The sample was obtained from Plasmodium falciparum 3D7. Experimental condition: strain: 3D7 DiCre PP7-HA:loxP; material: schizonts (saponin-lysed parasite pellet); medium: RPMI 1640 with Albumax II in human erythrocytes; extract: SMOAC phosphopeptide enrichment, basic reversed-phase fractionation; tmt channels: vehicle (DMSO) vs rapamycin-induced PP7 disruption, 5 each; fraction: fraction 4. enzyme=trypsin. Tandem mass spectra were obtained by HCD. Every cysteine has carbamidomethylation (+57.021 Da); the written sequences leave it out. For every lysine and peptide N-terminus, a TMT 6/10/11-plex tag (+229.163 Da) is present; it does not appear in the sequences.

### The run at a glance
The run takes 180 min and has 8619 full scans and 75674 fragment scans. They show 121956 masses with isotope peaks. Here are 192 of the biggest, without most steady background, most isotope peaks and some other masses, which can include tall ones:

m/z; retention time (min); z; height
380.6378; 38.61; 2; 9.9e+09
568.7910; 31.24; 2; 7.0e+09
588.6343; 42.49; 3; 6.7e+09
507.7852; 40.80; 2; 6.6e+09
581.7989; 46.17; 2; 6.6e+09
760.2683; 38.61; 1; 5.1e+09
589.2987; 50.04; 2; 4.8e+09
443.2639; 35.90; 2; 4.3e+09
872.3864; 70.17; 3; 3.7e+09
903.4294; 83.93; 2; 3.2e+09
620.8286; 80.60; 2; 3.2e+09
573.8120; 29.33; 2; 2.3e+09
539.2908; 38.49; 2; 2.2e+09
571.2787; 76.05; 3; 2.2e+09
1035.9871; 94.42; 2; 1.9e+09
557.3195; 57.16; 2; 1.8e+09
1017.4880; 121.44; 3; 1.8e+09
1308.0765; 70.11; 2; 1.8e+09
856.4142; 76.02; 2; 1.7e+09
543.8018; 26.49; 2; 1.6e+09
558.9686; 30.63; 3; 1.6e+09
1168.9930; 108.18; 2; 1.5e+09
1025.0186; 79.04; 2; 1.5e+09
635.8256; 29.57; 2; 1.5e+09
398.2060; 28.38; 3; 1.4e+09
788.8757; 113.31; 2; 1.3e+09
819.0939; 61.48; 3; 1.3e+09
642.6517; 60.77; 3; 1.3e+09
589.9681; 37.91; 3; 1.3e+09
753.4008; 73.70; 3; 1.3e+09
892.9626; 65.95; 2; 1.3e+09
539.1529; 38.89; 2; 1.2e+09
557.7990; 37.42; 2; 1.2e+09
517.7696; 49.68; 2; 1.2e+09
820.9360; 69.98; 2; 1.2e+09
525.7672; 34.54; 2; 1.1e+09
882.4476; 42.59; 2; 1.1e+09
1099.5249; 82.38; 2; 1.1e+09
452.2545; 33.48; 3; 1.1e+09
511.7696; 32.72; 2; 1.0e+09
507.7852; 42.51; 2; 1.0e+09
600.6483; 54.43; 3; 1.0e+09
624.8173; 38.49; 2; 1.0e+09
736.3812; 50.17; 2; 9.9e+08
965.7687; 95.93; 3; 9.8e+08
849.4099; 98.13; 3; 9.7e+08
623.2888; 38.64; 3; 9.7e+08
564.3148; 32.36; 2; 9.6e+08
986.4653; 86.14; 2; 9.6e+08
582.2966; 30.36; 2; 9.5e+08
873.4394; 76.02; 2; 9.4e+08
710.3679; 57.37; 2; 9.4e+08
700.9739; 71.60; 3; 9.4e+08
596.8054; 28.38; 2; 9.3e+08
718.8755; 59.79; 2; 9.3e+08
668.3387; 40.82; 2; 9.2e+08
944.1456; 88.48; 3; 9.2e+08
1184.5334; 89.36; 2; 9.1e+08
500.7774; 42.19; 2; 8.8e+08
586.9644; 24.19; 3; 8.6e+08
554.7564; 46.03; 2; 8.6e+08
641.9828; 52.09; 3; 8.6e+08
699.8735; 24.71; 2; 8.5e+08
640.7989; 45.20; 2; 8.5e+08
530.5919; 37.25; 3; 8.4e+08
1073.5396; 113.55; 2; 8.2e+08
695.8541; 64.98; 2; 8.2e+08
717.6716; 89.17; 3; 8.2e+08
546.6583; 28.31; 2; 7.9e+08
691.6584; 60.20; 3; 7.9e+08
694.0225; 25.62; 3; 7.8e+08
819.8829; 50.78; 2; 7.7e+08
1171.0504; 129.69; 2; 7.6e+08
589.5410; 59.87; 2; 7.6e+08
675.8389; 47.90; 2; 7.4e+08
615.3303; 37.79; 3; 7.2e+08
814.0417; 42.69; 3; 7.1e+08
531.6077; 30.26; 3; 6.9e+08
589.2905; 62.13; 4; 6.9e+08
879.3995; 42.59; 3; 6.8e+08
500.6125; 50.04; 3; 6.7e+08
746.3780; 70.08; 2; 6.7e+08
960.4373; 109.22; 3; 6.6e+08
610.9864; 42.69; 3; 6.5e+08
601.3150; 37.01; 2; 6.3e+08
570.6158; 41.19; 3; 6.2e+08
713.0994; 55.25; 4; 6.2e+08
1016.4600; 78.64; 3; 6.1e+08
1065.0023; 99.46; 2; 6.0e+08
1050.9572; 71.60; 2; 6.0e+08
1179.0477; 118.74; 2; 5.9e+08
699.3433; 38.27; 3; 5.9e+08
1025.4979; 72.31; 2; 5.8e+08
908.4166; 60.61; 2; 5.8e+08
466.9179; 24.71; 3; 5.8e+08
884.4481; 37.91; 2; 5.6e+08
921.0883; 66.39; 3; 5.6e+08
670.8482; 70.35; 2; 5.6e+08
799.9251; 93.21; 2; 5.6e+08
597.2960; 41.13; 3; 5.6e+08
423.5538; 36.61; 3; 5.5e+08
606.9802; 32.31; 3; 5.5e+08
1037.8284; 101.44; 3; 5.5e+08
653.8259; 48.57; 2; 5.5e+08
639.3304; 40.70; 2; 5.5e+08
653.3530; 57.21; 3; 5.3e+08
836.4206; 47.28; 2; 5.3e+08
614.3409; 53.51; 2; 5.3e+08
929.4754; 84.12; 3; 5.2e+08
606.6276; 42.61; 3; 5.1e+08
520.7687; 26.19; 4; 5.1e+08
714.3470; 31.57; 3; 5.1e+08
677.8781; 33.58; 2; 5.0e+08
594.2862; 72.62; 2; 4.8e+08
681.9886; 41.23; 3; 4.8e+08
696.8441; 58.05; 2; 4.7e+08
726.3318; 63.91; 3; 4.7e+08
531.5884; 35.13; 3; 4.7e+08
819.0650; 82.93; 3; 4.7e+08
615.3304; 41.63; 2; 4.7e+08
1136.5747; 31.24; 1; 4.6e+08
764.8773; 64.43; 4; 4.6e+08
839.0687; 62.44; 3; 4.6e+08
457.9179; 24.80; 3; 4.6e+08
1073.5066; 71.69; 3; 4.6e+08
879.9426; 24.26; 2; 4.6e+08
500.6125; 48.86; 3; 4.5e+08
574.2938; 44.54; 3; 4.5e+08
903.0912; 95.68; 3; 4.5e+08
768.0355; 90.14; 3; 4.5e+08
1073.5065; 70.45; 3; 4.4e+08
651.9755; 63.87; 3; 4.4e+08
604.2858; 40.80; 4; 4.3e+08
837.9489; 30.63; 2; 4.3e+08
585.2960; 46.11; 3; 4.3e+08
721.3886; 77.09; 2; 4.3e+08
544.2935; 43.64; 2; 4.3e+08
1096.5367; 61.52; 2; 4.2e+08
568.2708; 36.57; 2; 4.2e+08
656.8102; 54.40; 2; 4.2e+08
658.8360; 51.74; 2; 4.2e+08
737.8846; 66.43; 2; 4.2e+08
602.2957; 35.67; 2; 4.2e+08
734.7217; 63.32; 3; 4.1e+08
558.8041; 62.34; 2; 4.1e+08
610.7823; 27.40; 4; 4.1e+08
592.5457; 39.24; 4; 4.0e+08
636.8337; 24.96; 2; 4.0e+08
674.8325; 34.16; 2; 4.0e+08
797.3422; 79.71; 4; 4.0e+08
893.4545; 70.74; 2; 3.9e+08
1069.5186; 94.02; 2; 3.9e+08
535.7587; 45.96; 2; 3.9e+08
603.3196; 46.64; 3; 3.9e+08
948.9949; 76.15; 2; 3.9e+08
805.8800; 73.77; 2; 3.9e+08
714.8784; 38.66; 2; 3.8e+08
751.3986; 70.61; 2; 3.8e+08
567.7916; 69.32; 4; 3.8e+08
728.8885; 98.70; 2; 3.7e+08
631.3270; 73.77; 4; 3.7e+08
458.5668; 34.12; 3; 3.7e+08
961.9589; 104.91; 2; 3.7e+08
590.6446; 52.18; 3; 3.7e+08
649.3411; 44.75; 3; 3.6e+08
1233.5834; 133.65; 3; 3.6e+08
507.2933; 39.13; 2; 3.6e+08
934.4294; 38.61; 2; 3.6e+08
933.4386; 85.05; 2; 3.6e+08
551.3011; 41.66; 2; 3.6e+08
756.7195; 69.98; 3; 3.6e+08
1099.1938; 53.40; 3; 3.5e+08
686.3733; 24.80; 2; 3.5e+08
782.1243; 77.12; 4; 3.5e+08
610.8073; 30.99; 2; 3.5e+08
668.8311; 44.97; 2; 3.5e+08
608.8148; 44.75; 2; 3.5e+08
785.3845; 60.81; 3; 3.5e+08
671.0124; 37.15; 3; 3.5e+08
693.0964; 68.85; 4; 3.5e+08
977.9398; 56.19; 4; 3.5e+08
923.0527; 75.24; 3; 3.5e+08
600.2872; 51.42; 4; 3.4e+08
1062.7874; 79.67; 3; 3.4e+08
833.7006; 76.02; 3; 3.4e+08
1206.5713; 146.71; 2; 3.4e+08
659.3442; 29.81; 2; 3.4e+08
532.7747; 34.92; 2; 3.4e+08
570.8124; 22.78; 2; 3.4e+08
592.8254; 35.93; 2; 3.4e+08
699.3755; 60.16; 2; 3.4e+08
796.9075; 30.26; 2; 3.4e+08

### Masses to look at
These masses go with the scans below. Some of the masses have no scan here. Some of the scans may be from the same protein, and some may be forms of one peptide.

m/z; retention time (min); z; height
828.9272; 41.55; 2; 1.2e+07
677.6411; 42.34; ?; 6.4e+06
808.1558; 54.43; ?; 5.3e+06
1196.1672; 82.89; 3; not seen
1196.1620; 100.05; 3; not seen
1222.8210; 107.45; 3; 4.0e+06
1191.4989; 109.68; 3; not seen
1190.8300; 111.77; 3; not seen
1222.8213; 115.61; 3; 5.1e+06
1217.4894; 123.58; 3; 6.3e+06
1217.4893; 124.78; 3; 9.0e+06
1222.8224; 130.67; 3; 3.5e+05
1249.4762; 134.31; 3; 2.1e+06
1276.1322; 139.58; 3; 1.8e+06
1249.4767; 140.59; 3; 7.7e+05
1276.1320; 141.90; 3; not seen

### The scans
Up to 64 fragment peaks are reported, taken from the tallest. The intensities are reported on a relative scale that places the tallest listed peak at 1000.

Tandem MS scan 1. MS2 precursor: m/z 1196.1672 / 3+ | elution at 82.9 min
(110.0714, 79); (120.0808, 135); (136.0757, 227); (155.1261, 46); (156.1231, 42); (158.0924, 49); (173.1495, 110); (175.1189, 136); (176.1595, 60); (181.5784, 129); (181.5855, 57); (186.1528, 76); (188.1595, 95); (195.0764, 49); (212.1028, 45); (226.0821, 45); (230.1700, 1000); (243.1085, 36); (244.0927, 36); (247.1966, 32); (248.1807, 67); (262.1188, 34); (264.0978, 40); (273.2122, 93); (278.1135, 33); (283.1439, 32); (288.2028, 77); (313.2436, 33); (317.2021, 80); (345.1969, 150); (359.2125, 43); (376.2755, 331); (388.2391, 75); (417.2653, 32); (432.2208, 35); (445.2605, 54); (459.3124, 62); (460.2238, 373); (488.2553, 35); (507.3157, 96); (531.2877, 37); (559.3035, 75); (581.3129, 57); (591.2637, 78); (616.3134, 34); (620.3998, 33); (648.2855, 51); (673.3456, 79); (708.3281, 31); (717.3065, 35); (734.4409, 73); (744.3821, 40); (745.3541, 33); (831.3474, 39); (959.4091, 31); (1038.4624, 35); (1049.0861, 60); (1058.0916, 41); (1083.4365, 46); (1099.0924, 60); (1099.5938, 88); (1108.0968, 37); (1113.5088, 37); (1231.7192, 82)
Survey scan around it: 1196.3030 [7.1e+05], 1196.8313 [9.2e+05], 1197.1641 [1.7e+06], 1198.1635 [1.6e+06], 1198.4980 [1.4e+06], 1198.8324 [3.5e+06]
Peak identities: y1+ 175.1189, y3+ 432.2208, y5+ 708.3281, b1+ 317.2021, b2+ 445.2605, b3+ 559.3035, b4+ 673.3456, b5+ 744.3821, y1-NH3+ 158.0924, b9-H3PO4+ 1113.5088, a2+ 417.2653, immonium F 120.0808, immonium Y 136.0757, cleaved tag 230.1700
Sequence: SQNNAS(ph)GENFSQM(ox)NFYNQYSGANFEQER
Reliability: toss-up
Not ruled out: SQNNASGENFSQM(ox)NFYNQYS(ph)GANFEQER [long shot]; SQNNASGENFSQM(ox)NFYNQY(ph)SGANFEQER [long shot]; SQNNASGENFSQM(ox)NFY(ph)NQYSGANFEQER [long shot]
Positional isomers that this scan does not fully resolve.
From: Inner membrane complex protein 1c, putative (PF3D7_1003600, Q8IK01)

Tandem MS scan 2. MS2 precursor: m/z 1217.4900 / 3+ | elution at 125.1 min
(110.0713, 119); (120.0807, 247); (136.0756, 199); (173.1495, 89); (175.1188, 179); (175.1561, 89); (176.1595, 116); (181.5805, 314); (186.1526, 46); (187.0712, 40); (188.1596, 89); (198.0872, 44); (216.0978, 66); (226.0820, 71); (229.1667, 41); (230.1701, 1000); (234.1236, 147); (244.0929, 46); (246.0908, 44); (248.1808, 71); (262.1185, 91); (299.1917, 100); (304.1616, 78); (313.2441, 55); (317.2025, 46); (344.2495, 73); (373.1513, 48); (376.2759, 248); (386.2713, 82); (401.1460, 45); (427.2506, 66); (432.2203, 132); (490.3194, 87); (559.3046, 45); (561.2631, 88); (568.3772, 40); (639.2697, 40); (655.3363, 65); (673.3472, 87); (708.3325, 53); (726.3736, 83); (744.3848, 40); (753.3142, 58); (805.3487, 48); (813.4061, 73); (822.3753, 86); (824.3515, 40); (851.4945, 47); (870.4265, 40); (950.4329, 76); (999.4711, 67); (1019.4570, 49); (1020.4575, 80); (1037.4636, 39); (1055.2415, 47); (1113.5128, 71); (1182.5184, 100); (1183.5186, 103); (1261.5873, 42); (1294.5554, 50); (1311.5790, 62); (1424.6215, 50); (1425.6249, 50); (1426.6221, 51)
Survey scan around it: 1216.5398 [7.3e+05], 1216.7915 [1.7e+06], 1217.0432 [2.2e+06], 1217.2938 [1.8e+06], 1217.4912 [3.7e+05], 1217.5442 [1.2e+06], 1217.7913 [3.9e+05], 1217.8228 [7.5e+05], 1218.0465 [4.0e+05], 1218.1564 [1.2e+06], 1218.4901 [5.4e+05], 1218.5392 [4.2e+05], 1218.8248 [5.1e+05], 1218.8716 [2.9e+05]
Peak identities: y1+ 175.1188, y2+ 304.1616, y3+ 432.2203, y4+ 561.2631, y5+ 708.3325, y6+ 822.3753, y8+ 950.4329, b3+ 639.2697, b4+ 753.3142, b5+ 824.3515, y6-NH3+ 805.3487, y9-H3PO4+ 1019.4570, y10-H3PO4+ 1182.5184, y12-H3PO4+ 1424.6215, b2-H3PO4+ 427.2506, b4-H3PO4+ 655.3363, b5-H3PO4+ 726.3736, b6-H3PO4+ 813.4061, b7-H3PO4+ 870.4265, b8-H3PO4+ 999.4711, b9-H3PO4+ 1113.5128, int ASG-H2O 198.0872, int ASG 216.0978, immonium F 120.0807, immonium Y 136.0756, cleaved tag 230.1701, y10-H3PO4+ iso1 1183.5186, y12-H3PO4+ iso1 1425.6249, y12-H3PO4+ iso2 1426.6221
Sequence: S(ph)QNNASGENFSQMNFYNQYS(ph)GANFEQER
Reliability: very likely
Not ruled out: SQNNAS(ph)GENFSQMNFYNQYS(ph)GANFEQER [long shot]
Positional isomers that this scan does not fully resolve.
From: Inner membrane complex protein 1c, putative (PF3D7_1003600, Q8IK01)

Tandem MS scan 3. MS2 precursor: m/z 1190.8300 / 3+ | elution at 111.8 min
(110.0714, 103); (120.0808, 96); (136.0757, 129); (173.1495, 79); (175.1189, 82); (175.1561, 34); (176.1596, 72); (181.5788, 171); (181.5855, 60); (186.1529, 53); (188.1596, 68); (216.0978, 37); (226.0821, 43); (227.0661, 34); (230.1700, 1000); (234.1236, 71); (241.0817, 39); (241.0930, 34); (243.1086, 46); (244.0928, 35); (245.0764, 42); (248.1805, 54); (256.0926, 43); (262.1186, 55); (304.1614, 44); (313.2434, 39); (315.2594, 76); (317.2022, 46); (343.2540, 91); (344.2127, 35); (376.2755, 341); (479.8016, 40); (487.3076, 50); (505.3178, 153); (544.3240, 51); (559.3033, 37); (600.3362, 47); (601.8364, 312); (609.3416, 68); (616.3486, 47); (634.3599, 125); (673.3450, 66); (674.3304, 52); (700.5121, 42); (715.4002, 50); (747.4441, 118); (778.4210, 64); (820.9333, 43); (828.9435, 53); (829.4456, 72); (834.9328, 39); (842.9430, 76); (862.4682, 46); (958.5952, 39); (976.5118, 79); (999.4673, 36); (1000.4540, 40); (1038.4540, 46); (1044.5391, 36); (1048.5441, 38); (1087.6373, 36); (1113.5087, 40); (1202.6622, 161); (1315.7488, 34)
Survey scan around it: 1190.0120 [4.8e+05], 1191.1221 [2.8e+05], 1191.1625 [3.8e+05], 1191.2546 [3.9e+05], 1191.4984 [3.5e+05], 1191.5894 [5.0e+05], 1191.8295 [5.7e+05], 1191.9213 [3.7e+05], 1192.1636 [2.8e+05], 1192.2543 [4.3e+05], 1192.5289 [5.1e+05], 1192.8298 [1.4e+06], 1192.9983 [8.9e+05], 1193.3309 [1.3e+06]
Compared with scan 2, the neutral mass is about 79.98 Da lighter. Recurring here: scan 2's y1+ and y2+. Moved by the same mass: that scan's b3+ to 559.3033, b4+ to 673.3450.
Peak identities: y1+ 175.1189, y2+ 304.1614, b1+ 317.2022, b3+ 559.3033, b4+ 673.3450, b8-H3PO4+ 999.4673, b9-H3PO4+ 1113.5087, immonium F 120.0808, immonium Y 136.0757, cleaved tag 230.1700
Sequence: SQNNAS(ph)GENFSQMNFYNQYSGANFEQER
Reliability: toss-up
Not ruled out: SQNNASGENFSQMNFYNQYS(ph)GANFEQER [long shot]; SQNNASGENFSQMNFYNQY(ph)SGANFEQER [long shot]; SQNNASGENFSQMNFY(ph)NQYSGANFEQER [long shot]
Positional isomers that this scan does not fully resolve.
From: Inner membrane complex protein 1c, putative (PF3D7_1003600, Q8IK01)

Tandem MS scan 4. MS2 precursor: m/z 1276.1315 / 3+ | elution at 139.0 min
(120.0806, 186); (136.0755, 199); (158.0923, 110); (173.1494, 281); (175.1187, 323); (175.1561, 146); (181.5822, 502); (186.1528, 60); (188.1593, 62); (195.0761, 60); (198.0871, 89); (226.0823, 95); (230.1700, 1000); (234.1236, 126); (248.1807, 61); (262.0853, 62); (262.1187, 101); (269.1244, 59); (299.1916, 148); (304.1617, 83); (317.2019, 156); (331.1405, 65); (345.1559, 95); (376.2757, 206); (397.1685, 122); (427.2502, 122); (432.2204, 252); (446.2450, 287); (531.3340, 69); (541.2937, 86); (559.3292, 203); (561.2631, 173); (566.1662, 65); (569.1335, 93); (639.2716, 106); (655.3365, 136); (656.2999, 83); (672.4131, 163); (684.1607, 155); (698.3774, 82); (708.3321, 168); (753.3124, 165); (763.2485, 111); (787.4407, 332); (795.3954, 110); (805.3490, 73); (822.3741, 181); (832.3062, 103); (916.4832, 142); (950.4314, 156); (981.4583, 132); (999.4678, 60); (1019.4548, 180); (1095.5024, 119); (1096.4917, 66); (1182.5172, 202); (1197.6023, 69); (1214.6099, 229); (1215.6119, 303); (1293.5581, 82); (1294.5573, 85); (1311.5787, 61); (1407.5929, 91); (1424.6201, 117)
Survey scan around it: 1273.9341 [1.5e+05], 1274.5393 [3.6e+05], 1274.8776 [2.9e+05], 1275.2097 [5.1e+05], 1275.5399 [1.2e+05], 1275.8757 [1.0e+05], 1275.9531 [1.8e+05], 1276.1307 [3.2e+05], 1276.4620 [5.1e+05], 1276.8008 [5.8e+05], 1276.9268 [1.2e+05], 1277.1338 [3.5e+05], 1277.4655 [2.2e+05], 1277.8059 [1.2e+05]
Compared with scan 2, this peptide measures about 175.92 Da heavier. Shared peaks include scan 2's b4+, y1+, y2+, y3+, y4+, y5+, y6+ and y8+.
Peak identities: y1+ 175.1187, y2+ 304.1617, y3+ 432.2204, y4+ 561.2631, y5+ 708.3321, y6+ 822.3741, y8+ 950.4314, b1+ 397.1685, b3+ 639.2716, b4+ 753.3124, y1-NH3+ 158.0923, y6-NH3+ 805.3490, y9-H3PO4+ 1019.4548, y10-H3PO4+ 1182.5172, y12-H3PO4+ 1424.6201, b2-H3PO4+ 427.2502, b3-H3PO4+ 541.2937, b4-H3PO4+ 655.3365, b8-H3PO4+ 999.4678, immonium F 120.0806, immonium Y 136.0755, cleaved tag 230.1700
Sequence: S(ph)QNNASGENFS(ph)QM(ox)NFY(ph)NQYS(ph)GANFEQER
Reliability: very likely
Not ruled out: S(ph)QNNAS(ph)GENFS(ph)QM(ox)NFYNQYS(ph)GANFEQER [long shot]
Positional isomers that this scan does not fully resolve.
From: Inner membrane complex protein 1c, putative (PF3D7_1003600, Q8IK01)

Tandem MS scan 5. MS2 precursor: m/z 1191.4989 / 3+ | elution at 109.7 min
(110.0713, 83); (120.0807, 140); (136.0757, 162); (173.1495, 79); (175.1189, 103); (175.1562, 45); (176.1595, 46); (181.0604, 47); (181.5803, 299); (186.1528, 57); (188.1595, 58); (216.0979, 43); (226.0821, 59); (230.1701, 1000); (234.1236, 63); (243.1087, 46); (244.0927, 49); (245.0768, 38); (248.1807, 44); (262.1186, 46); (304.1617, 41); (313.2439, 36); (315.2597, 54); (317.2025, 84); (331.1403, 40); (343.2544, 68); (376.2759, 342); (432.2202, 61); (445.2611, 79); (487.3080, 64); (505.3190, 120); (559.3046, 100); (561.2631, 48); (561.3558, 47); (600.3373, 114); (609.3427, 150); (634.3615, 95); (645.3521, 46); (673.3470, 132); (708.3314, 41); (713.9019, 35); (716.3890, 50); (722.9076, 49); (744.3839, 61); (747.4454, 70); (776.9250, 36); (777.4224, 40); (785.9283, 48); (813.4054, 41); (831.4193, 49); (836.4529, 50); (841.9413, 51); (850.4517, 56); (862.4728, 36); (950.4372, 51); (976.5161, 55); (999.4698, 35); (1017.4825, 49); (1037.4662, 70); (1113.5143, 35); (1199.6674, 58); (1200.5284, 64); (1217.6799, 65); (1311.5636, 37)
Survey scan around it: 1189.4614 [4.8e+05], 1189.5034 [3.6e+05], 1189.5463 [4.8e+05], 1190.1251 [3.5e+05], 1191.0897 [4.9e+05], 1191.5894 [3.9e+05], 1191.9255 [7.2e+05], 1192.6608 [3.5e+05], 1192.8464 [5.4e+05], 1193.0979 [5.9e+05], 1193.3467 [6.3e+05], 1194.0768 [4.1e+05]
Peak identities: y1+ 175.1189, y2+ 304.1617, y3+ 432.2202, y4+ 561.2631, y5+ 708.3314, y8+ 950.4372, y9+ 1037.4662, y10+ 1200.5284, b1+ 317.2025, b2+ 445.2611, b3+ 559.3046, b4+ 673.3470, b5+ 744.3839, b6+ 831.4193, b8+ 1017.4825, y11-NH3+ 1311.5636, b6-H2O+ 813.4054, b8-H2O+ 999.4698, b9-H2O+ 1113.5143, a4+ 645.3521, a5+ 716.3890, int ASG 216.0979, int GAN 243.1087, immonium F 120.0807, immonium Y 136.0757, cleaved tag 230.1701
Sequence: SQNNASGENFSQMNFY(ph)NQYSGANFEQER as its M+2 isotope
Reliability: toss-up
Not ruled out: SQNNASGENFS(ph)QMNFYNQYSGANFEQER as its M+2 isotope [long shot]; SQNNASGENFS(ph)QMN(deam)FYNQYSGANFEQER as its M+1 isotope [long shot]; SQNNASGENFS(ph)QMNFYN(deam)QYSGANFEQER as its M+1 isotope [long shot]
From: Inner membrane complex protein 1c, putative (PF3D7_1003600, Q8IK01)

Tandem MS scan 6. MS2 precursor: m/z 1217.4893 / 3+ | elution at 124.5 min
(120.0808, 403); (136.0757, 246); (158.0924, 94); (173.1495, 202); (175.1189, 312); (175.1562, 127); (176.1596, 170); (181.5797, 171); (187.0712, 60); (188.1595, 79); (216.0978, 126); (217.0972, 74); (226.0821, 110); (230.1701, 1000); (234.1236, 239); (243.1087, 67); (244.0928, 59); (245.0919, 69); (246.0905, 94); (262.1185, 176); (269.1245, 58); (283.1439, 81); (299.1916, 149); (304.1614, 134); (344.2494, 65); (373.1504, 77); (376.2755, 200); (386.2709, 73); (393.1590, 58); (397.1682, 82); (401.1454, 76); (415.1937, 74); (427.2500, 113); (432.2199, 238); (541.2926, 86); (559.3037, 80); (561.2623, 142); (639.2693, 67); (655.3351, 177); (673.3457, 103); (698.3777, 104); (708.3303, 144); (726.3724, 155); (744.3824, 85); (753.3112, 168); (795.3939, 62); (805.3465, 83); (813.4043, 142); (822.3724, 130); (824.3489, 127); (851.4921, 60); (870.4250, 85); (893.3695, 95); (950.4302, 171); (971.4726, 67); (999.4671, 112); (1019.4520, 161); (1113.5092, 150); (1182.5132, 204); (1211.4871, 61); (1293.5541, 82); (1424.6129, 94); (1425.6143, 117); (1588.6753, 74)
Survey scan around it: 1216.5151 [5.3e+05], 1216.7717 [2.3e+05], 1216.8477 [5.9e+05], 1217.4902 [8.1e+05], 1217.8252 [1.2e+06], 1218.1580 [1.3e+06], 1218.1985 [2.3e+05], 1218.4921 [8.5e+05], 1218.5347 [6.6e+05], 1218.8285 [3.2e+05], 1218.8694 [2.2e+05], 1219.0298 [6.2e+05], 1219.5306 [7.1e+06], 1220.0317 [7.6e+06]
Same precursor as scan 2. The peaks in common include scan 2's b5+, y1+, y2+, y3+, y4+, y5+, y6+ and y8+.
Peak identities: y1+ 175.1189, y2+ 304.1614, y3+ 432.2199, y4+ 561.2623, y5+ 708.3303, y6+ 822.3724, y8+ 950.4302, b1+ 397.1682, b3+ 639.2693, b4+ 753.3112, b5+ 824.3489, b9+ 1211.4871, y1-NH3+ 158.0924, y3-NH3+ 415.1937, y6-NH3+ 805.3465, y9-H3PO4+ 1019.4520, y10-H3PO4+ 1182.5132, y12-H3PO4+ 1424.6129, b2-H3PO4+ 427.2500, b3-H3PO4+ 541.2926, b4-H3PO4+ 655.3351, b5-H3PO4+ 726.3724, b6-H3PO4+ 813.4043, b6-H2O+ 893.3695, b7-H3PO4+ 870.4250, b8-H3PO4+ 999.4671, b9-H3PO4+ 1113.5092, int GE 187.0712, int SQ 216.0978, int EN-H2O 226.0821, int NF-CO 234.1236, int QN 243.1087, int EN 244.0928, int MN 246.0905, int NF 262.1185, int MNF 393.1590, immonium F 120.0808, immonium Y 136.0757, cleaved tag 230.1701, y12-H3PO4+ iso1 1425.6143
Sequence: S(ph)QNNASGENFSQMNFYNQYS(ph)GANFEQER
Reliability: near certain
Not ruled out: none
From: Inner membrane complex protein 1c, putative (PF3D7_1003600, Q8IK01)

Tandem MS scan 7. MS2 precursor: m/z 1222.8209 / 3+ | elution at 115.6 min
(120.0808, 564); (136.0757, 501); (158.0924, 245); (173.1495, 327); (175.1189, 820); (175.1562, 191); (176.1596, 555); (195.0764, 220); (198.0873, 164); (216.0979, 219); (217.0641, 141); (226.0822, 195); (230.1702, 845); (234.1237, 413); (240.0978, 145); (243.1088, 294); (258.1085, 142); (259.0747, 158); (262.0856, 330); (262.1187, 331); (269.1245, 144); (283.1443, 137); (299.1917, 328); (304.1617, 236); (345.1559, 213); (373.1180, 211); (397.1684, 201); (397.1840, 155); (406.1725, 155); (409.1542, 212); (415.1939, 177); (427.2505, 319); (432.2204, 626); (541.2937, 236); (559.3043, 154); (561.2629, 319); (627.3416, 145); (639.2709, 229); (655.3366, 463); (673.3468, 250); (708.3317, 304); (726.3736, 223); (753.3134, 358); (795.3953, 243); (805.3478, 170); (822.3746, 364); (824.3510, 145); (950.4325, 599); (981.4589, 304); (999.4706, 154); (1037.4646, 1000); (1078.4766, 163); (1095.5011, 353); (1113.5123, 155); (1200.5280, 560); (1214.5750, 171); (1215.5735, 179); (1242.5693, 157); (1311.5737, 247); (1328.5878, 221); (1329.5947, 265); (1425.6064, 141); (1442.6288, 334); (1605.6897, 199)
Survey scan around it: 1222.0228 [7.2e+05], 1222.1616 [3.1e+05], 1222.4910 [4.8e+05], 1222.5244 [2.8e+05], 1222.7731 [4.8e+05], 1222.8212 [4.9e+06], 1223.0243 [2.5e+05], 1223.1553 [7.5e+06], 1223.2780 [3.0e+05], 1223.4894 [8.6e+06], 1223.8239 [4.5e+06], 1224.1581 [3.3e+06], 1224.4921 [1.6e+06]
Against scan 4, the neutral mass is about 159.93 Da lighter. Shared peaks include scan 4's b4+, y1+, y2+, y3+, y4+, y5+, y6+ and y8+.
Peak identities: y1+ 175.1189, y2+ 304.1617, y3+ 432.2204, y4+ 561.2629, y5+ 708.3317, y6+ 822.3746, y8+ 950.4325, y9+ 1037.4646, y10+ 1200.5280, y11+ 1328.5878, y12+ 1442.6288, y13+ 1605.6897, b1+ 397.1684, b3+ 639.2709, b4+ 753.3134, b5+ 824.3510, y1-NH3+ 158.0924, y3-NH3+ 415.1939, y6-NH3+ 805.3478, y12-NH3+ 1425.6064, b2-H3PO4+ 427.2505, b3-H3PO4+ 541.2937, b4-H3PO4+ 655.3366, b5-H3PO4+ 726.3736, b8-H3PO4+ 999.4706, b9-H3PO4+ 1113.5123, int ASG-H2O 198.0873, int ASG 216.0979, int NF-CO 234.1237, int EQ-H2O 240.0978, int QN 243.1088, int EQ 258.1085, int M(ox)N 262.0856, int NF 262.1187, int YNQ 406.1725, int M(ox)NF 409.1542, immonium F 120.0808, immonium Y 136.0757, cleaved tag 230.1702, y11+ iso1 1329.5947
Sequence: S(ph)QNNASGENFS(ph)QM(ox)NFYNQYSGANFEQER
Reliability: very likely
Not ruled out: none
From: Inner membrane complex protein 1c, putative (PF3D7_1003600, Q8IK01)

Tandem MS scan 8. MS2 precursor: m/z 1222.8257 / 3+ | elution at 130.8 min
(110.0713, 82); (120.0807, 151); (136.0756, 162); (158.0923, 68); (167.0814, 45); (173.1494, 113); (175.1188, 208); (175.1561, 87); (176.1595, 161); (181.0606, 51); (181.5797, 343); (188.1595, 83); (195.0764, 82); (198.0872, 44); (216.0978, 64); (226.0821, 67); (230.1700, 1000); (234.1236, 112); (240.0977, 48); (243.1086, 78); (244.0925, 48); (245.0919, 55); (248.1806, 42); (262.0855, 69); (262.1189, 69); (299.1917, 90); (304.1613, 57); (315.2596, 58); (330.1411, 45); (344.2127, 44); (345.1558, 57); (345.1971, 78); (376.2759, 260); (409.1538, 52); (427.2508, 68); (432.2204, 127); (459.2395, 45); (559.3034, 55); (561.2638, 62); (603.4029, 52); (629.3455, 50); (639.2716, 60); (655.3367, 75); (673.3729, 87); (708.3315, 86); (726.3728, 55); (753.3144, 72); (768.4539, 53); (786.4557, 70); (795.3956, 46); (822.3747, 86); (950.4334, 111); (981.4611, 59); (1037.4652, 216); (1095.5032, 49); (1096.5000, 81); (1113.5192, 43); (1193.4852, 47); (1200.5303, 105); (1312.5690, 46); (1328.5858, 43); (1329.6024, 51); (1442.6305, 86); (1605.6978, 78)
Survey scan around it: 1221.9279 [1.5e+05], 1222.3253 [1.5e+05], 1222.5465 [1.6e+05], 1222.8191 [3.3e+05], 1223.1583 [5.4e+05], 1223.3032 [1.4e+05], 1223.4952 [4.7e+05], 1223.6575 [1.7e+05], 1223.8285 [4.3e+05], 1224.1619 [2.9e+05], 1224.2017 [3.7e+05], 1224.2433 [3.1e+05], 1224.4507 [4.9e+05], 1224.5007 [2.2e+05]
The same precursor as scan 7, but 15 min later. A modification may sit on another residue here, which would move the fragments between the two sites. Recurring here: scan 7's y5+, y6+, y8+, y9+, y10+, y11+, y12+ and y13+.
Peak identities: y1+ 175.1188, y2+ 304.1613, y3+ 432.2204, y4+ 561.2638, y5+ 708.3315, y6+ 822.3747, y8+ 950.4334, y9+ 1037.4652, y10+ 1200.5303, y11+ 1328.5858, y12+ 1442.6305, y13+ 1605.6978, b3+ 639.2716, b4+ 753.3144, y1-NH3+ 158.0923, b2-H3PO4+ 427.2508, b4-H3PO4+ 655.3367, b5-H3PO4+ 726.3728, b9-H3PO4+ 1193.4852, int SGA-H2O 198.0872, int SGA 216.0978, int GAN 243.1086, int SGAN 330.1411, int M(ox)NF 409.1538, immonium F 120.0807, immonium Y 136.0756, cleaved tag 230.1700
Sequence: S(ph)QNNAS(ph)GENFSQM(ox)NFYNQYSGANFEQER
Reliability: toss-up
Not ruled out: S(ph)QNNASGENFS(ph)QM(ox)NFYNQYSGANFEQER [toss-up]
Positional isomers that this scan does not fully resolve.
From: Inner membrane complex protein 1c, putative (PF3D7_1003600, Q8IK01)

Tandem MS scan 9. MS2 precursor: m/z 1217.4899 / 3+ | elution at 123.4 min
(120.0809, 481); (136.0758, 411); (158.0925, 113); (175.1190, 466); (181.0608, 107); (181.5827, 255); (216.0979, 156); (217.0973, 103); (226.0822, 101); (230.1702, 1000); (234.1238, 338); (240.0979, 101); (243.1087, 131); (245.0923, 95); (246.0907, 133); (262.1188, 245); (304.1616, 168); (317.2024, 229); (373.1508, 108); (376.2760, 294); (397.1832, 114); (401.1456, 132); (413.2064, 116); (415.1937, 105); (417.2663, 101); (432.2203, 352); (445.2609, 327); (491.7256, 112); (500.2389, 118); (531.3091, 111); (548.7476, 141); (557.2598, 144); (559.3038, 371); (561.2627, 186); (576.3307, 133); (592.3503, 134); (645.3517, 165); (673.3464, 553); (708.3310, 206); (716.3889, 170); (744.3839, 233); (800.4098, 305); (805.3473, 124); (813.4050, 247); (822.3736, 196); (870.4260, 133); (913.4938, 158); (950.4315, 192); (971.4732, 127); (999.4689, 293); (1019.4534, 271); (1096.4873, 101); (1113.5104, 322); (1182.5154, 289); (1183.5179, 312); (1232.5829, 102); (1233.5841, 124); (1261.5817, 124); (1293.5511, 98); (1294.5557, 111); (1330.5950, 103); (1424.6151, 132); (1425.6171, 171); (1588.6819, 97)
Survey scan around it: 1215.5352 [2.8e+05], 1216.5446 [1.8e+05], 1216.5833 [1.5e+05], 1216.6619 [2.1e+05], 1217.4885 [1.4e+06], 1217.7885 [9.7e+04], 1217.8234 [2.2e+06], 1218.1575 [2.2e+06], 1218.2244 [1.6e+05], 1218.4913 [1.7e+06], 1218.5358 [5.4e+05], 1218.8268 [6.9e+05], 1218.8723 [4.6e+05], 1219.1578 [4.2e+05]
Same precursor as scan 2, but 2 min earlier. A modification may sit on another residue here, which would move the fragments between the two sites. Recurring here: scan 2's y1+, y2+, y3+, y4+, y5+, y6+ and y8+.
Peak identities: y1+ 175.1190, y2+ 304.1616, y3+ 432.2203, y4+ 561.2627, y5+ 708.3310, y6+ 822.3736, y8+ 950.4315, b1+ 317.2024, b2+ 445.2609, b3+ 559.3038, b4+ 673.3464, b5+ 744.3839, y1-NH3+ 158.0925, y3-NH3+ 415.1937, y6-NH3+ 805.3473, y9-H3PO4+ 1019.4534, y10-H3PO4+ 1182.5154, y12-H3PO4+ 1424.6151, b6-H3PO4+ 813.4050, b7-H3PO4+ 870.4260, b8-H3PO4+ 999.4689, b9-H3PO4+ 1113.5104, a2+ 417.2663, a3+ 531.3091, a4+ 645.3517, a5+ 716.3889, int SQ 216.0979, int NF-CO 234.1238, int QN 243.1087, int MN 246.0907, int NF 262.1188, immonium F 120.0809, immonium Y 136.0758, cleaved tag 230.1702, y10-H3PO4+ iso1 1183.5179, y12-H3PO4+ iso1 1425.6171
Sequence: SQNNAS(ph)GENFSQMNFYNQYS(ph)GANFEQER
Reliability: near certain
Not ruled out: none
From: Inner membrane complex protein 1c, putative (PF3D7_1003600, Q8IK01)

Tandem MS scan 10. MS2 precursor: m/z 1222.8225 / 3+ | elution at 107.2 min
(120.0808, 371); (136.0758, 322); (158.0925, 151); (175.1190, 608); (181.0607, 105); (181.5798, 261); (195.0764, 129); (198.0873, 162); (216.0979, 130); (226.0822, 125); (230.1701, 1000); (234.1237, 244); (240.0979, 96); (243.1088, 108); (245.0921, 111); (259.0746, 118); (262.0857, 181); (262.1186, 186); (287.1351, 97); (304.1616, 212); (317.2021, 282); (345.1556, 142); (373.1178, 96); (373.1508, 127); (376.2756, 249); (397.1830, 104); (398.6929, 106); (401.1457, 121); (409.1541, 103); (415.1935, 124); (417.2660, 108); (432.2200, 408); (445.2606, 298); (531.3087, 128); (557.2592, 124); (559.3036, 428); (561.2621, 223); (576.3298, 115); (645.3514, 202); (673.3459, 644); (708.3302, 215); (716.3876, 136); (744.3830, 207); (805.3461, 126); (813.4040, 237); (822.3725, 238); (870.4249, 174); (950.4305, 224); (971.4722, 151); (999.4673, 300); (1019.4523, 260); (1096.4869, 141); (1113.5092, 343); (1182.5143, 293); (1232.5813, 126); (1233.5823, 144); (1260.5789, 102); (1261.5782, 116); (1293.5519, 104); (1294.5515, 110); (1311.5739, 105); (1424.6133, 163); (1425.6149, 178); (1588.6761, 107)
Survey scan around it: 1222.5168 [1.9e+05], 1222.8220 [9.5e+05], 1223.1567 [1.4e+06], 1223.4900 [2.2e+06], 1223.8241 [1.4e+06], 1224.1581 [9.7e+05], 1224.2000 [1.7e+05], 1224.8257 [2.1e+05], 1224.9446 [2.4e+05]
Same precursor as scan 7, but 8 min earlier. A modification may sit on another residue here, which would move the fragments between the two sites. Recurring here: scan 7's y1+, y2+, y3+, y4+, y5+, y6+ and y8+.
Peak identities: y1+ 175.1190, y2+ 304.1616, y3+ 432.2200, y4+ 561.2621, y5+ 708.3302, y6+ 822.3725, y8+ 950.4305, b1+ 317.2021, b2+ 445.2606, b3+ 559.3036, b4+ 673.3459, b5+ 744.3830, y1-NH3+ 158.0925, y2-NH3+ 287.1351, y3-NH3+ 415.1935, y6-NH3+ 805.3461, y9-H3PO4+ 1019.4523, y10-H3PO4+ 1182.5143, y12-H3PO4+ 1424.6133, b6-H3PO4+ 813.4040, b7-H3PO4+ 870.4249, b8-H3PO4+ 999.4673, b9-H3PO4+ 1113.5092, b10-H3PO4+ 1260.5789, a2+ 417.2660, a3+ 531.3087, a4+ 645.3514, a5+ 716.3876, int SQ-H2O 198.0873, int SQ 216.0979, int NF-CO 234.1237, int QN 243.1088, int M(ox)N 262.0857, int NF 262.1186, int M(ox)NF 409.1541, immonium F 120.0808, immonium Y 136.0758, cleaved tag 230.1701, b10-H3PO4+ iso1 1261.5782, y12-H3PO4+ iso1 1425.6149
Sequence: SQNNAS(ph)GENFSQM(ox)NFYNQYS(ph)GANFEQER
Reliability: near certain
Not ruled out: none
From: Inner membrane complex protein 1c, putative (PF3D7_1003600, Q8IK01)

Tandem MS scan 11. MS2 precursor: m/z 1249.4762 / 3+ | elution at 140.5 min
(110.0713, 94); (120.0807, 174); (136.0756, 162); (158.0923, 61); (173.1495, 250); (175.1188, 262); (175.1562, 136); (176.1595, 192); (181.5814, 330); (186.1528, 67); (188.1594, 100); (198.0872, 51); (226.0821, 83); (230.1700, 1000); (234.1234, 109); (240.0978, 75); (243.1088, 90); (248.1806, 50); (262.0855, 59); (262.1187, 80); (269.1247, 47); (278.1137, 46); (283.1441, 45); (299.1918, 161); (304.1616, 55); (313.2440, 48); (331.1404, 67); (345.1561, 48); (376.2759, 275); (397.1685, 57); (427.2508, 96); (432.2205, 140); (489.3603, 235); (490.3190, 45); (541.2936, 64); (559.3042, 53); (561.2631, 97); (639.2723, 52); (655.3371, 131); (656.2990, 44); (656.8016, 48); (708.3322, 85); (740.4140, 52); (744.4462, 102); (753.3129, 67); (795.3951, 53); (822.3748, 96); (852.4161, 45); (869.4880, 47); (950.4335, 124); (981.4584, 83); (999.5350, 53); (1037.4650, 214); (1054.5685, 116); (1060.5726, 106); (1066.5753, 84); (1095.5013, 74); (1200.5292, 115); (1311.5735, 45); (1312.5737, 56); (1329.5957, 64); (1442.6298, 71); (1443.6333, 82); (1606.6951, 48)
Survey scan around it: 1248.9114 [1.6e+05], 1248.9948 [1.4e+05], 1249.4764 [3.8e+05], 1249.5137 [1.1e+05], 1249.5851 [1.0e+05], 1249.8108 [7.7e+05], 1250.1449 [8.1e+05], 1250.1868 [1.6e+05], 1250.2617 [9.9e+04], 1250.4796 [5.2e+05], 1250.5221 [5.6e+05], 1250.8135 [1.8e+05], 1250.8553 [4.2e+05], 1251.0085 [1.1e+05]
Peak identities: y1+ 175.1188, y2+ 304.1616, y3+ 432.2205, y4+ 561.2631, y5+ 708.3322, y6+ 822.3748, y8+ 950.4335, y9+ 1037.4650, y10+ 1200.5292, y12+ 1442.6298, b1+ 397.1685, b3+ 639.2723, b4+ 753.3129, y1-NH3+ 158.0923, b2-H3PO4+ 427.2508, b3-H3PO4+ 541.2936, b4-H3PO4+ 655.3371, int GAN 243.1088, immonium F 120.0807, immonium Y 136.0756, cleaved tag 230.1700, y12+ iso1 1443.6333
Sequence: S(ph)QNNAS(ph)GENFS(ph)QM(ox)NFYNQYSGANFEQER
Reliability: toss-up
Not ruled out: S(ph)QNNAS(ph)GENFSQM(ox)NFY(ph)NQYSGANFEQER [long shot]; S(ph)QNNASGENFS(ph)QM(ox)NFY(ph)NQYSGANFEQER [long shot]
Positional isomers that this scan does not fully resolve.
From: Inner membrane complex protein 1c, putative (PF3D7_1003600, Q8IK01)

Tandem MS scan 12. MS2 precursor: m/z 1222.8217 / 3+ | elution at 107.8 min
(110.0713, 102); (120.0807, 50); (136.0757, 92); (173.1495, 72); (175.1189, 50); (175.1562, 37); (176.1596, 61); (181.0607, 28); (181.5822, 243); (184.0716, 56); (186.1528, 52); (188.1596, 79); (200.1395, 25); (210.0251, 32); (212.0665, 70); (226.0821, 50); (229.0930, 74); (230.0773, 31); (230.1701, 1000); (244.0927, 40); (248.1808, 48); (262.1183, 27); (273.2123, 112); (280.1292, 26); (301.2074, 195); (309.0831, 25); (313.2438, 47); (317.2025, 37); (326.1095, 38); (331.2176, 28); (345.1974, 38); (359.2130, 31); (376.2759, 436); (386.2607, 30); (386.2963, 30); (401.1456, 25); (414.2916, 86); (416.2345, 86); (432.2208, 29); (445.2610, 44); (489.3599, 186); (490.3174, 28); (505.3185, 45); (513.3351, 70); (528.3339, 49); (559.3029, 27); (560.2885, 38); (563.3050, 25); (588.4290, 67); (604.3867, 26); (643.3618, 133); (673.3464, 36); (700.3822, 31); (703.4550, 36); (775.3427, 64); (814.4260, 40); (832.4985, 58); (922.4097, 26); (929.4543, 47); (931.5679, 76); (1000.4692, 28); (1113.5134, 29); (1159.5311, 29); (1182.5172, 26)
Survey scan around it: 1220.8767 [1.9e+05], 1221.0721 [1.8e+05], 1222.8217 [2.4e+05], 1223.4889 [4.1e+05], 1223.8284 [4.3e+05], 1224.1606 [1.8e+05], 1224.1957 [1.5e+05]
Same precursor as scan 10. Shared peaks include that scan's b1+, b2+, b3+, b4+, y1+ and y3+.
Peak identities: y1+ 175.1189, y3+ 432.2208, b1+ 317.2025, b2+ 445.2610, b3+ 559.3029, b4+ 673.3464, y10-H3PO4+ 1182.5172, b9-H3PO4+ 1113.5134, immonium F 120.0807, immonium Y 136.0757, cleaved tag 230.1701
Sequence: SQNNAS(ph)GENFSQM(ox)NFYNQYS(ph)GANFEQER
Reliability: likely
Not ruled out: SQNNASGENFSQM(ox)NFY(ph)NQYS(ph)GANFEQER [long shot]; SQNNASGENFS(ph)QM(ox)NFYNQYS(ph)GANFEQER [long shot]
Positional isomers that this scan does not fully resolve.
From: Inner membrane complex protein 1c, putative (PF3D7_1003600, Q8IK01), if the peptide is right

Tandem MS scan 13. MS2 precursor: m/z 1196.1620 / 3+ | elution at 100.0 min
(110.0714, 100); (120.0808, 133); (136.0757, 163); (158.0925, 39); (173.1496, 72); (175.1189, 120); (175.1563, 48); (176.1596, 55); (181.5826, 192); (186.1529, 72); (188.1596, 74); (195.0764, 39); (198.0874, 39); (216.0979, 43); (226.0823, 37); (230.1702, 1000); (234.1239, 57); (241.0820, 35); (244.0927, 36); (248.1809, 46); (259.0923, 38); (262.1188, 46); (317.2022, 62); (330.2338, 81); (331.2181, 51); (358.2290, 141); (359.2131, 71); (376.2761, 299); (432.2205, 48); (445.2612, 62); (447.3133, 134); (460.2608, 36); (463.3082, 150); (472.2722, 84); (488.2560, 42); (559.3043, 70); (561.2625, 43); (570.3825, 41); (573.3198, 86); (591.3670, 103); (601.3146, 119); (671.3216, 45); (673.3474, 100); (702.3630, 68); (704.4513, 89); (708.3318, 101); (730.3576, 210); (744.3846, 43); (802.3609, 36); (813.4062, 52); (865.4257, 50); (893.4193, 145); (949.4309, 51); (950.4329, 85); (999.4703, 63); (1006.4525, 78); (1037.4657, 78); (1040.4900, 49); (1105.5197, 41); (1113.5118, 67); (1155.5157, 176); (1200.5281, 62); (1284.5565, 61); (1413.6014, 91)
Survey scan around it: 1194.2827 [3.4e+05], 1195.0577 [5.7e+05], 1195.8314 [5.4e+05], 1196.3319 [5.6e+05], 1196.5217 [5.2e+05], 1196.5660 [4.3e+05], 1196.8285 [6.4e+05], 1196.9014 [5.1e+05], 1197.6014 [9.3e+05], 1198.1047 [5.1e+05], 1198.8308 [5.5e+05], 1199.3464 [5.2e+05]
Against scan 7, the neutral mass is about 79.98 Da lighter. Recurring here: that scan's y1+, y3+, y4+, y5+, y8+, y9+ and y10+. Moved by the same mass: that scan's b3+ to 559.3043, b4+ to 673.3474, b5+ to 744.3846.
Peak identities: y1+ 175.1189, y3+ 432.2205, y4+ 561.2625, y5+ 708.3318, y7+ 893.4193, y8+ 950.4329, y9+ 1037.4657, y10+ 1200.5281, b1+ 317.2022, b2+ 445.2612, b3+ 559.3043, b4+ 673.3474, b5+ 744.3846, y1-NH3+ 158.0925, b6-H3PO4+ 813.4062, b8-H3PO4+ 999.4703, b9-H3PO4+ 1113.5118, int SGA-H2O 198.0874, int SGA 216.0979, immonium F 120.0808, immonium Y 136.0757, cleaved tag 230.1702
Sequence: SQNNAS(ph)GENFSQM(ox)NFYNQYSGANFEQER
Reliability: very likely
Not ruled out: none
From: Inner membrane complex protein 1c, putative (PF3D7_1003600, Q8IK01)
Probably mixed in: QNEEYFDEEYIIQSK (2+), giving y1+ 376.2761, y2+ 463.3082, b2+ 472.2722, y3+ 591.3670, b3+ 601.3146, y4+ 704.4513, b4+ 730.3576, b6+ 1040.4900, b7+ 1155.5157, b8+ 1284.5565, b9+ 1413.6014

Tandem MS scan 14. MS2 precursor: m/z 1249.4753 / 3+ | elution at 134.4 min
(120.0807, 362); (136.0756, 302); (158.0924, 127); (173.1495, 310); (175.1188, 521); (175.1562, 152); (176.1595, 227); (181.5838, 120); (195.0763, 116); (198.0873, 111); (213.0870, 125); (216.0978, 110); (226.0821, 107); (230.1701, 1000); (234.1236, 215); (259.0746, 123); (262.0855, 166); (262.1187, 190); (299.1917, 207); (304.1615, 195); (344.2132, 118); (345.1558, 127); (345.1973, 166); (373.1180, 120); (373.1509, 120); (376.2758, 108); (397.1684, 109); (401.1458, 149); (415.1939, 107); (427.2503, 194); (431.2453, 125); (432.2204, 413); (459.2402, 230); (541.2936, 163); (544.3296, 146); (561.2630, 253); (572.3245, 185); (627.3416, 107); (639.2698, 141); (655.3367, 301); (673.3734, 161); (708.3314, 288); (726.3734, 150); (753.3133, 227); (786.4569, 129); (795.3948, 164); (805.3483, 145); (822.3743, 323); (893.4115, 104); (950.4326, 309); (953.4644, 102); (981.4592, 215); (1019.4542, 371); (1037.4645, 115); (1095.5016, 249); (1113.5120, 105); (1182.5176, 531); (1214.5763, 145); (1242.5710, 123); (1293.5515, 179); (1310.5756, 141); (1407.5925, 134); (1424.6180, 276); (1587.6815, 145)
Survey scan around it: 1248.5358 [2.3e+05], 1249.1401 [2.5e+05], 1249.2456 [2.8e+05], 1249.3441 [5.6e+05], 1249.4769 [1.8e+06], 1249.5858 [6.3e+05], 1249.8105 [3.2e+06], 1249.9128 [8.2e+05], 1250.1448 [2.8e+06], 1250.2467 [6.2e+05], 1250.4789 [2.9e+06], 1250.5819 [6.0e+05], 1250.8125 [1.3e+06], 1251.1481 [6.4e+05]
Compared with scan 10, the neutral mass is about 79.96 Da heavier. Shared peaks include scan 10's y1+, y2+, y3+, y4+, y5+, y6+ and y8+. Shifted by that mass: that scan's b1+ to 397.1684, b3+ to 639.2698, b4+ to 753.3133.
Peak identities: y1+ 175.1188, y2+ 304.1615, y3+ 432.2204, y4+ 561.2630, y5+ 708.3314, y6+ 822.3743, y7+ 893.4115, y8+ 950.4326, b1+ 397.1684, b3+ 639.2698, b4+ 753.3133, y1-NH3+ 158.0924, y3-NH3+ 415.1939, y6-NH3+ 805.3483, y9-H3PO4+ 1019.4542, y10-H3PO4+ 1182.5176, y11-H3PO4+ 1310.5756, y12-H3PO4+ 1424.6180, y13-H3PO4+ 1587.6815, b2-H3PO4+ 427.2503, b3-H3PO4+ 541.2936, b4-H3PO4+ 655.3367, b5-H3PO4+ 726.3734, b9-H3PO4+ 1113.5120, int ASG-H2O 198.0873, int ASG 216.0978, int NF-CO 234.1236, int M(ox)N 262.0855, int NF 262.1187, immonium F 120.0807, immonium Y 136.0756, cleaved tag 230.1701
Sequence: S(ph)QNNASGENFS(ph)QM(ox)NFYNQYS(ph)GANFEQER
Reliability: very likely
Not ruled out: none
From: Inner membrane complex protein 1c, putative (PF3D7_1003600, Q8IK01)

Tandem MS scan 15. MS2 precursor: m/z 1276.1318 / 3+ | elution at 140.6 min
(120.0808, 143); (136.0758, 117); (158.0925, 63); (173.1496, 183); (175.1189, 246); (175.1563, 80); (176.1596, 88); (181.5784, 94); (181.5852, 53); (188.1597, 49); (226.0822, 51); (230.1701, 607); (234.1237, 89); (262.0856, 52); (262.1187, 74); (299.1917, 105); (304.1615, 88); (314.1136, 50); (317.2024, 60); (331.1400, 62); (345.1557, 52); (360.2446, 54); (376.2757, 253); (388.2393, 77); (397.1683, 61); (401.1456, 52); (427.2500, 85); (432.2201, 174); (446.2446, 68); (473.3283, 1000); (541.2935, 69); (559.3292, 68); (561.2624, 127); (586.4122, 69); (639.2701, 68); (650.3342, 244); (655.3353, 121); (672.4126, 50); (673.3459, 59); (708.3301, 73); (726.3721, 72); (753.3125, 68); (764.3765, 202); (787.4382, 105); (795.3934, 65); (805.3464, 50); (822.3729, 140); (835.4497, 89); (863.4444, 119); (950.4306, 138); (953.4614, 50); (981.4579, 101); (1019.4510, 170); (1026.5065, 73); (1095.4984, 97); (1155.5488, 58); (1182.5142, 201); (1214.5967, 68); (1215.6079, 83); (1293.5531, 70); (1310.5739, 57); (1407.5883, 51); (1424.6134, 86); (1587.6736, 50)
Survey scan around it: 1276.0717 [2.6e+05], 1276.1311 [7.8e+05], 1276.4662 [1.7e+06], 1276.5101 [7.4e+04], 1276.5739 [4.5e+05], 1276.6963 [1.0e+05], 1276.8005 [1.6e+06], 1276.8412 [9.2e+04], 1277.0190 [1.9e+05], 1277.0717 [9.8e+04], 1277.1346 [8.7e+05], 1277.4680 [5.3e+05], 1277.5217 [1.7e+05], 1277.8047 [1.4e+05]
Same precursor as scan 4, but 2 min later. A modification may sit on another residue here, which would move the fragments between the two sites. The peaks in common include scan 4's b4+, y1+, y2+, y3+, y4+, y5+, y6+ and y8+.
Peak identities: y1+ 175.1189, y2+ 304.1615, y3+ 432.2201, y4+ 561.2624, y5+ 708.3301, y6+ 822.3729, y8+ 950.4306, b1+ 397.1683, b3+ 639.2701, b4+ 753.3125, y1-NH3+ 158.0925, y6-NH3+ 805.3464, y9-H3PO4+ 1019.4510, y10-H3PO4+ 1182.5142, y11-H3PO4+ 1310.5739, y12-H3PO4+ 1424.6134, y13-H3PO4+ 1587.6736, b2-H3PO4+ 427.2500, b3-H3PO4+ 541.2935, b4-H3PO4+ 655.3353, b5-H3PO4+ 726.3721, immonium F 120.0808, immonium Y 136.0758, cleaved tag 230.1701
Sequence: S(ph)QNNAS(ph)GENFS(ph)QM(ox)NFYNQYS(ph)GANFEQER
Reliability: very likely
Not ruled out: none
From: Inner membrane complex protein 1c, putative (PF3D7_1003600, Q8IK01)

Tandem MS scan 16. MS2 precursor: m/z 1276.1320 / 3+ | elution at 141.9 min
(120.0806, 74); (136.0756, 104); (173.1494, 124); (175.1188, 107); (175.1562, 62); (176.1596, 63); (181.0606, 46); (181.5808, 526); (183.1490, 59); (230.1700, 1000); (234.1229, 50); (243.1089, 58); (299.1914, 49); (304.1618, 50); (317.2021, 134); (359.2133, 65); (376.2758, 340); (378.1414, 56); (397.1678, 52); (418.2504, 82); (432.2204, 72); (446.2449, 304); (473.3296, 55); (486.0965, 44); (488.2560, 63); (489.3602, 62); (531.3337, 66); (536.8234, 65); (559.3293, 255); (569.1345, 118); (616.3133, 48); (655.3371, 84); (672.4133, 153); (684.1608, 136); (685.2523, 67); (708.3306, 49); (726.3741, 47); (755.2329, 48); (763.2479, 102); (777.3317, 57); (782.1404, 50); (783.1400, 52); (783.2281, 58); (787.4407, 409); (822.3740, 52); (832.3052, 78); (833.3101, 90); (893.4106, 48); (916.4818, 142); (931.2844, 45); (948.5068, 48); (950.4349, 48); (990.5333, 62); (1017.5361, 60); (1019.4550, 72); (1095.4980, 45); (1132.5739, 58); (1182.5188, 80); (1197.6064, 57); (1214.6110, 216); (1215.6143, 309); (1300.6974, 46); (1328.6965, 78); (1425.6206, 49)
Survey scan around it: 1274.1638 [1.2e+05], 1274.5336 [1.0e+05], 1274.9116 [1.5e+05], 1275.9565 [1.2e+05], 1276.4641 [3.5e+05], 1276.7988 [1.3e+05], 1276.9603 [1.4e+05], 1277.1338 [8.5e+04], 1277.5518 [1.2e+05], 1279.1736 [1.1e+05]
Peak identities: y1+ 175.1188, y2+ 304.1618, y3+ 432.2204, y5+ 708.3306, y6+ 822.3740, y7+ 893.4106, y8+ 950.4349, b1+ 397.1678, y9-H3PO4+ 1019.4550, y10-H3PO4+ 1182.5188, b4-H3PO4+ 655.3371, b5-H3PO4+ 726.3741, immonium F 120.0806, immonium Y 136.0756, cleaved tag 230.1700
Sequence: S(ph)QNNAS(ph)GENFSQM(ox)NFY(ph)NQYS(ph)GANFEQER
Reliability: long shot
Not ruled out: S(ph)QNNASGENFS(ph)QM(ox)NFY(ph)NQYS(ph)GANFEQER [long shot]; S(ph)QNNAS(ph)GENFS(ph)QM(ox)NFYNQYS(ph)GANFEQER [long shot]
Positional isomers that this scan does not fully resolve.
From: Inner membrane complex protein 1c, putative (PF3D7_1003600, Q8IK01)

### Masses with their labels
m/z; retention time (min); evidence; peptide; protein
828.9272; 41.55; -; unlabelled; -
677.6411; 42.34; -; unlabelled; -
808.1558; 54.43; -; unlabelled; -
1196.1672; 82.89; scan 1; SQNNAS(ph)GENFSQM(ox)NFYNQYSGANFEQER (site uncertain); Inner membrane complex protein 1c, putative (Q8IK01)
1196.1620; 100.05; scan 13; SQNNAS(ph)GENFSQM(ox)NFYNQYSGANFEQER; Inner membrane complex protein 1c, putative (Q8IK01)
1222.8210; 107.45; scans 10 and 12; SQNNAS(ph)GENFSQM(ox)NFYNQYS(ph)GANFEQER; Inner membrane complex protein 1c, putative (Q8IK01)
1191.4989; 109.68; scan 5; SQNNASGENFSQMNFY(ph)NQYSGANFEQER as its M+2 isotope (modification uncertain); Inner membrane complex protein 1c, putative (Q8IK01)
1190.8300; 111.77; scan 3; SQNNAS(ph)GENFSQMNFYNQYSGANFEQER (site uncertain); Inner membrane complex protein 1c, putative (Q8IK01)
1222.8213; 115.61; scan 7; S(ph)QNNASGENFS(ph)QM(ox)NFYNQYSGANFEQER; Inner membrane complex protein 1c, putative (Q8IK01)
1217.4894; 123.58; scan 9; SQNNAS(ph)GENFSQMNFYNQYS(ph)GANFEQER; Inner membrane complex protein 1c, putative (Q8IK01)
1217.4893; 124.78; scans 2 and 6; S(ph)QNNASGENFSQMNFYNQYS(ph)GANFEQER; Inner membrane complex protein 1c, putative (Q8IK01)
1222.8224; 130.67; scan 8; S(ph)QNNAS(ph)GENFSQM(ox)NFYNQYSGANFEQER (site uncertain); Inner membrane complex protein 1c, putative (Q8IK01)
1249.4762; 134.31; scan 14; S(ph)QNNASGENFS(ph)QM(ox)NFYNQYS(ph)GANFEQER; Inner membrane complex protein 1c, putative (Q8IK01)
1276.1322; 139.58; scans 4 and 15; S(ph)QNNAS(ph)GENFS(ph)QM(ox)NFYNQYS(ph)GANFEQER; Inner membrane complex protein 1c, putative (Q8IK01)
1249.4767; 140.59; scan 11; S(ph)QNNAS(ph)GENFS(ph)QM(ox)NFYNQYSGANFEQER (site uncertain); Inner membrane complex protein 1c, putative (Q8IK01)
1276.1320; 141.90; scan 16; S(ph)QNNAS(ph)GENFSQM(ox)NFY(ph)NQYS(ph)GANFEQER (site uncertain); Inner membrane complex protein 1c, putative (Q8IK01)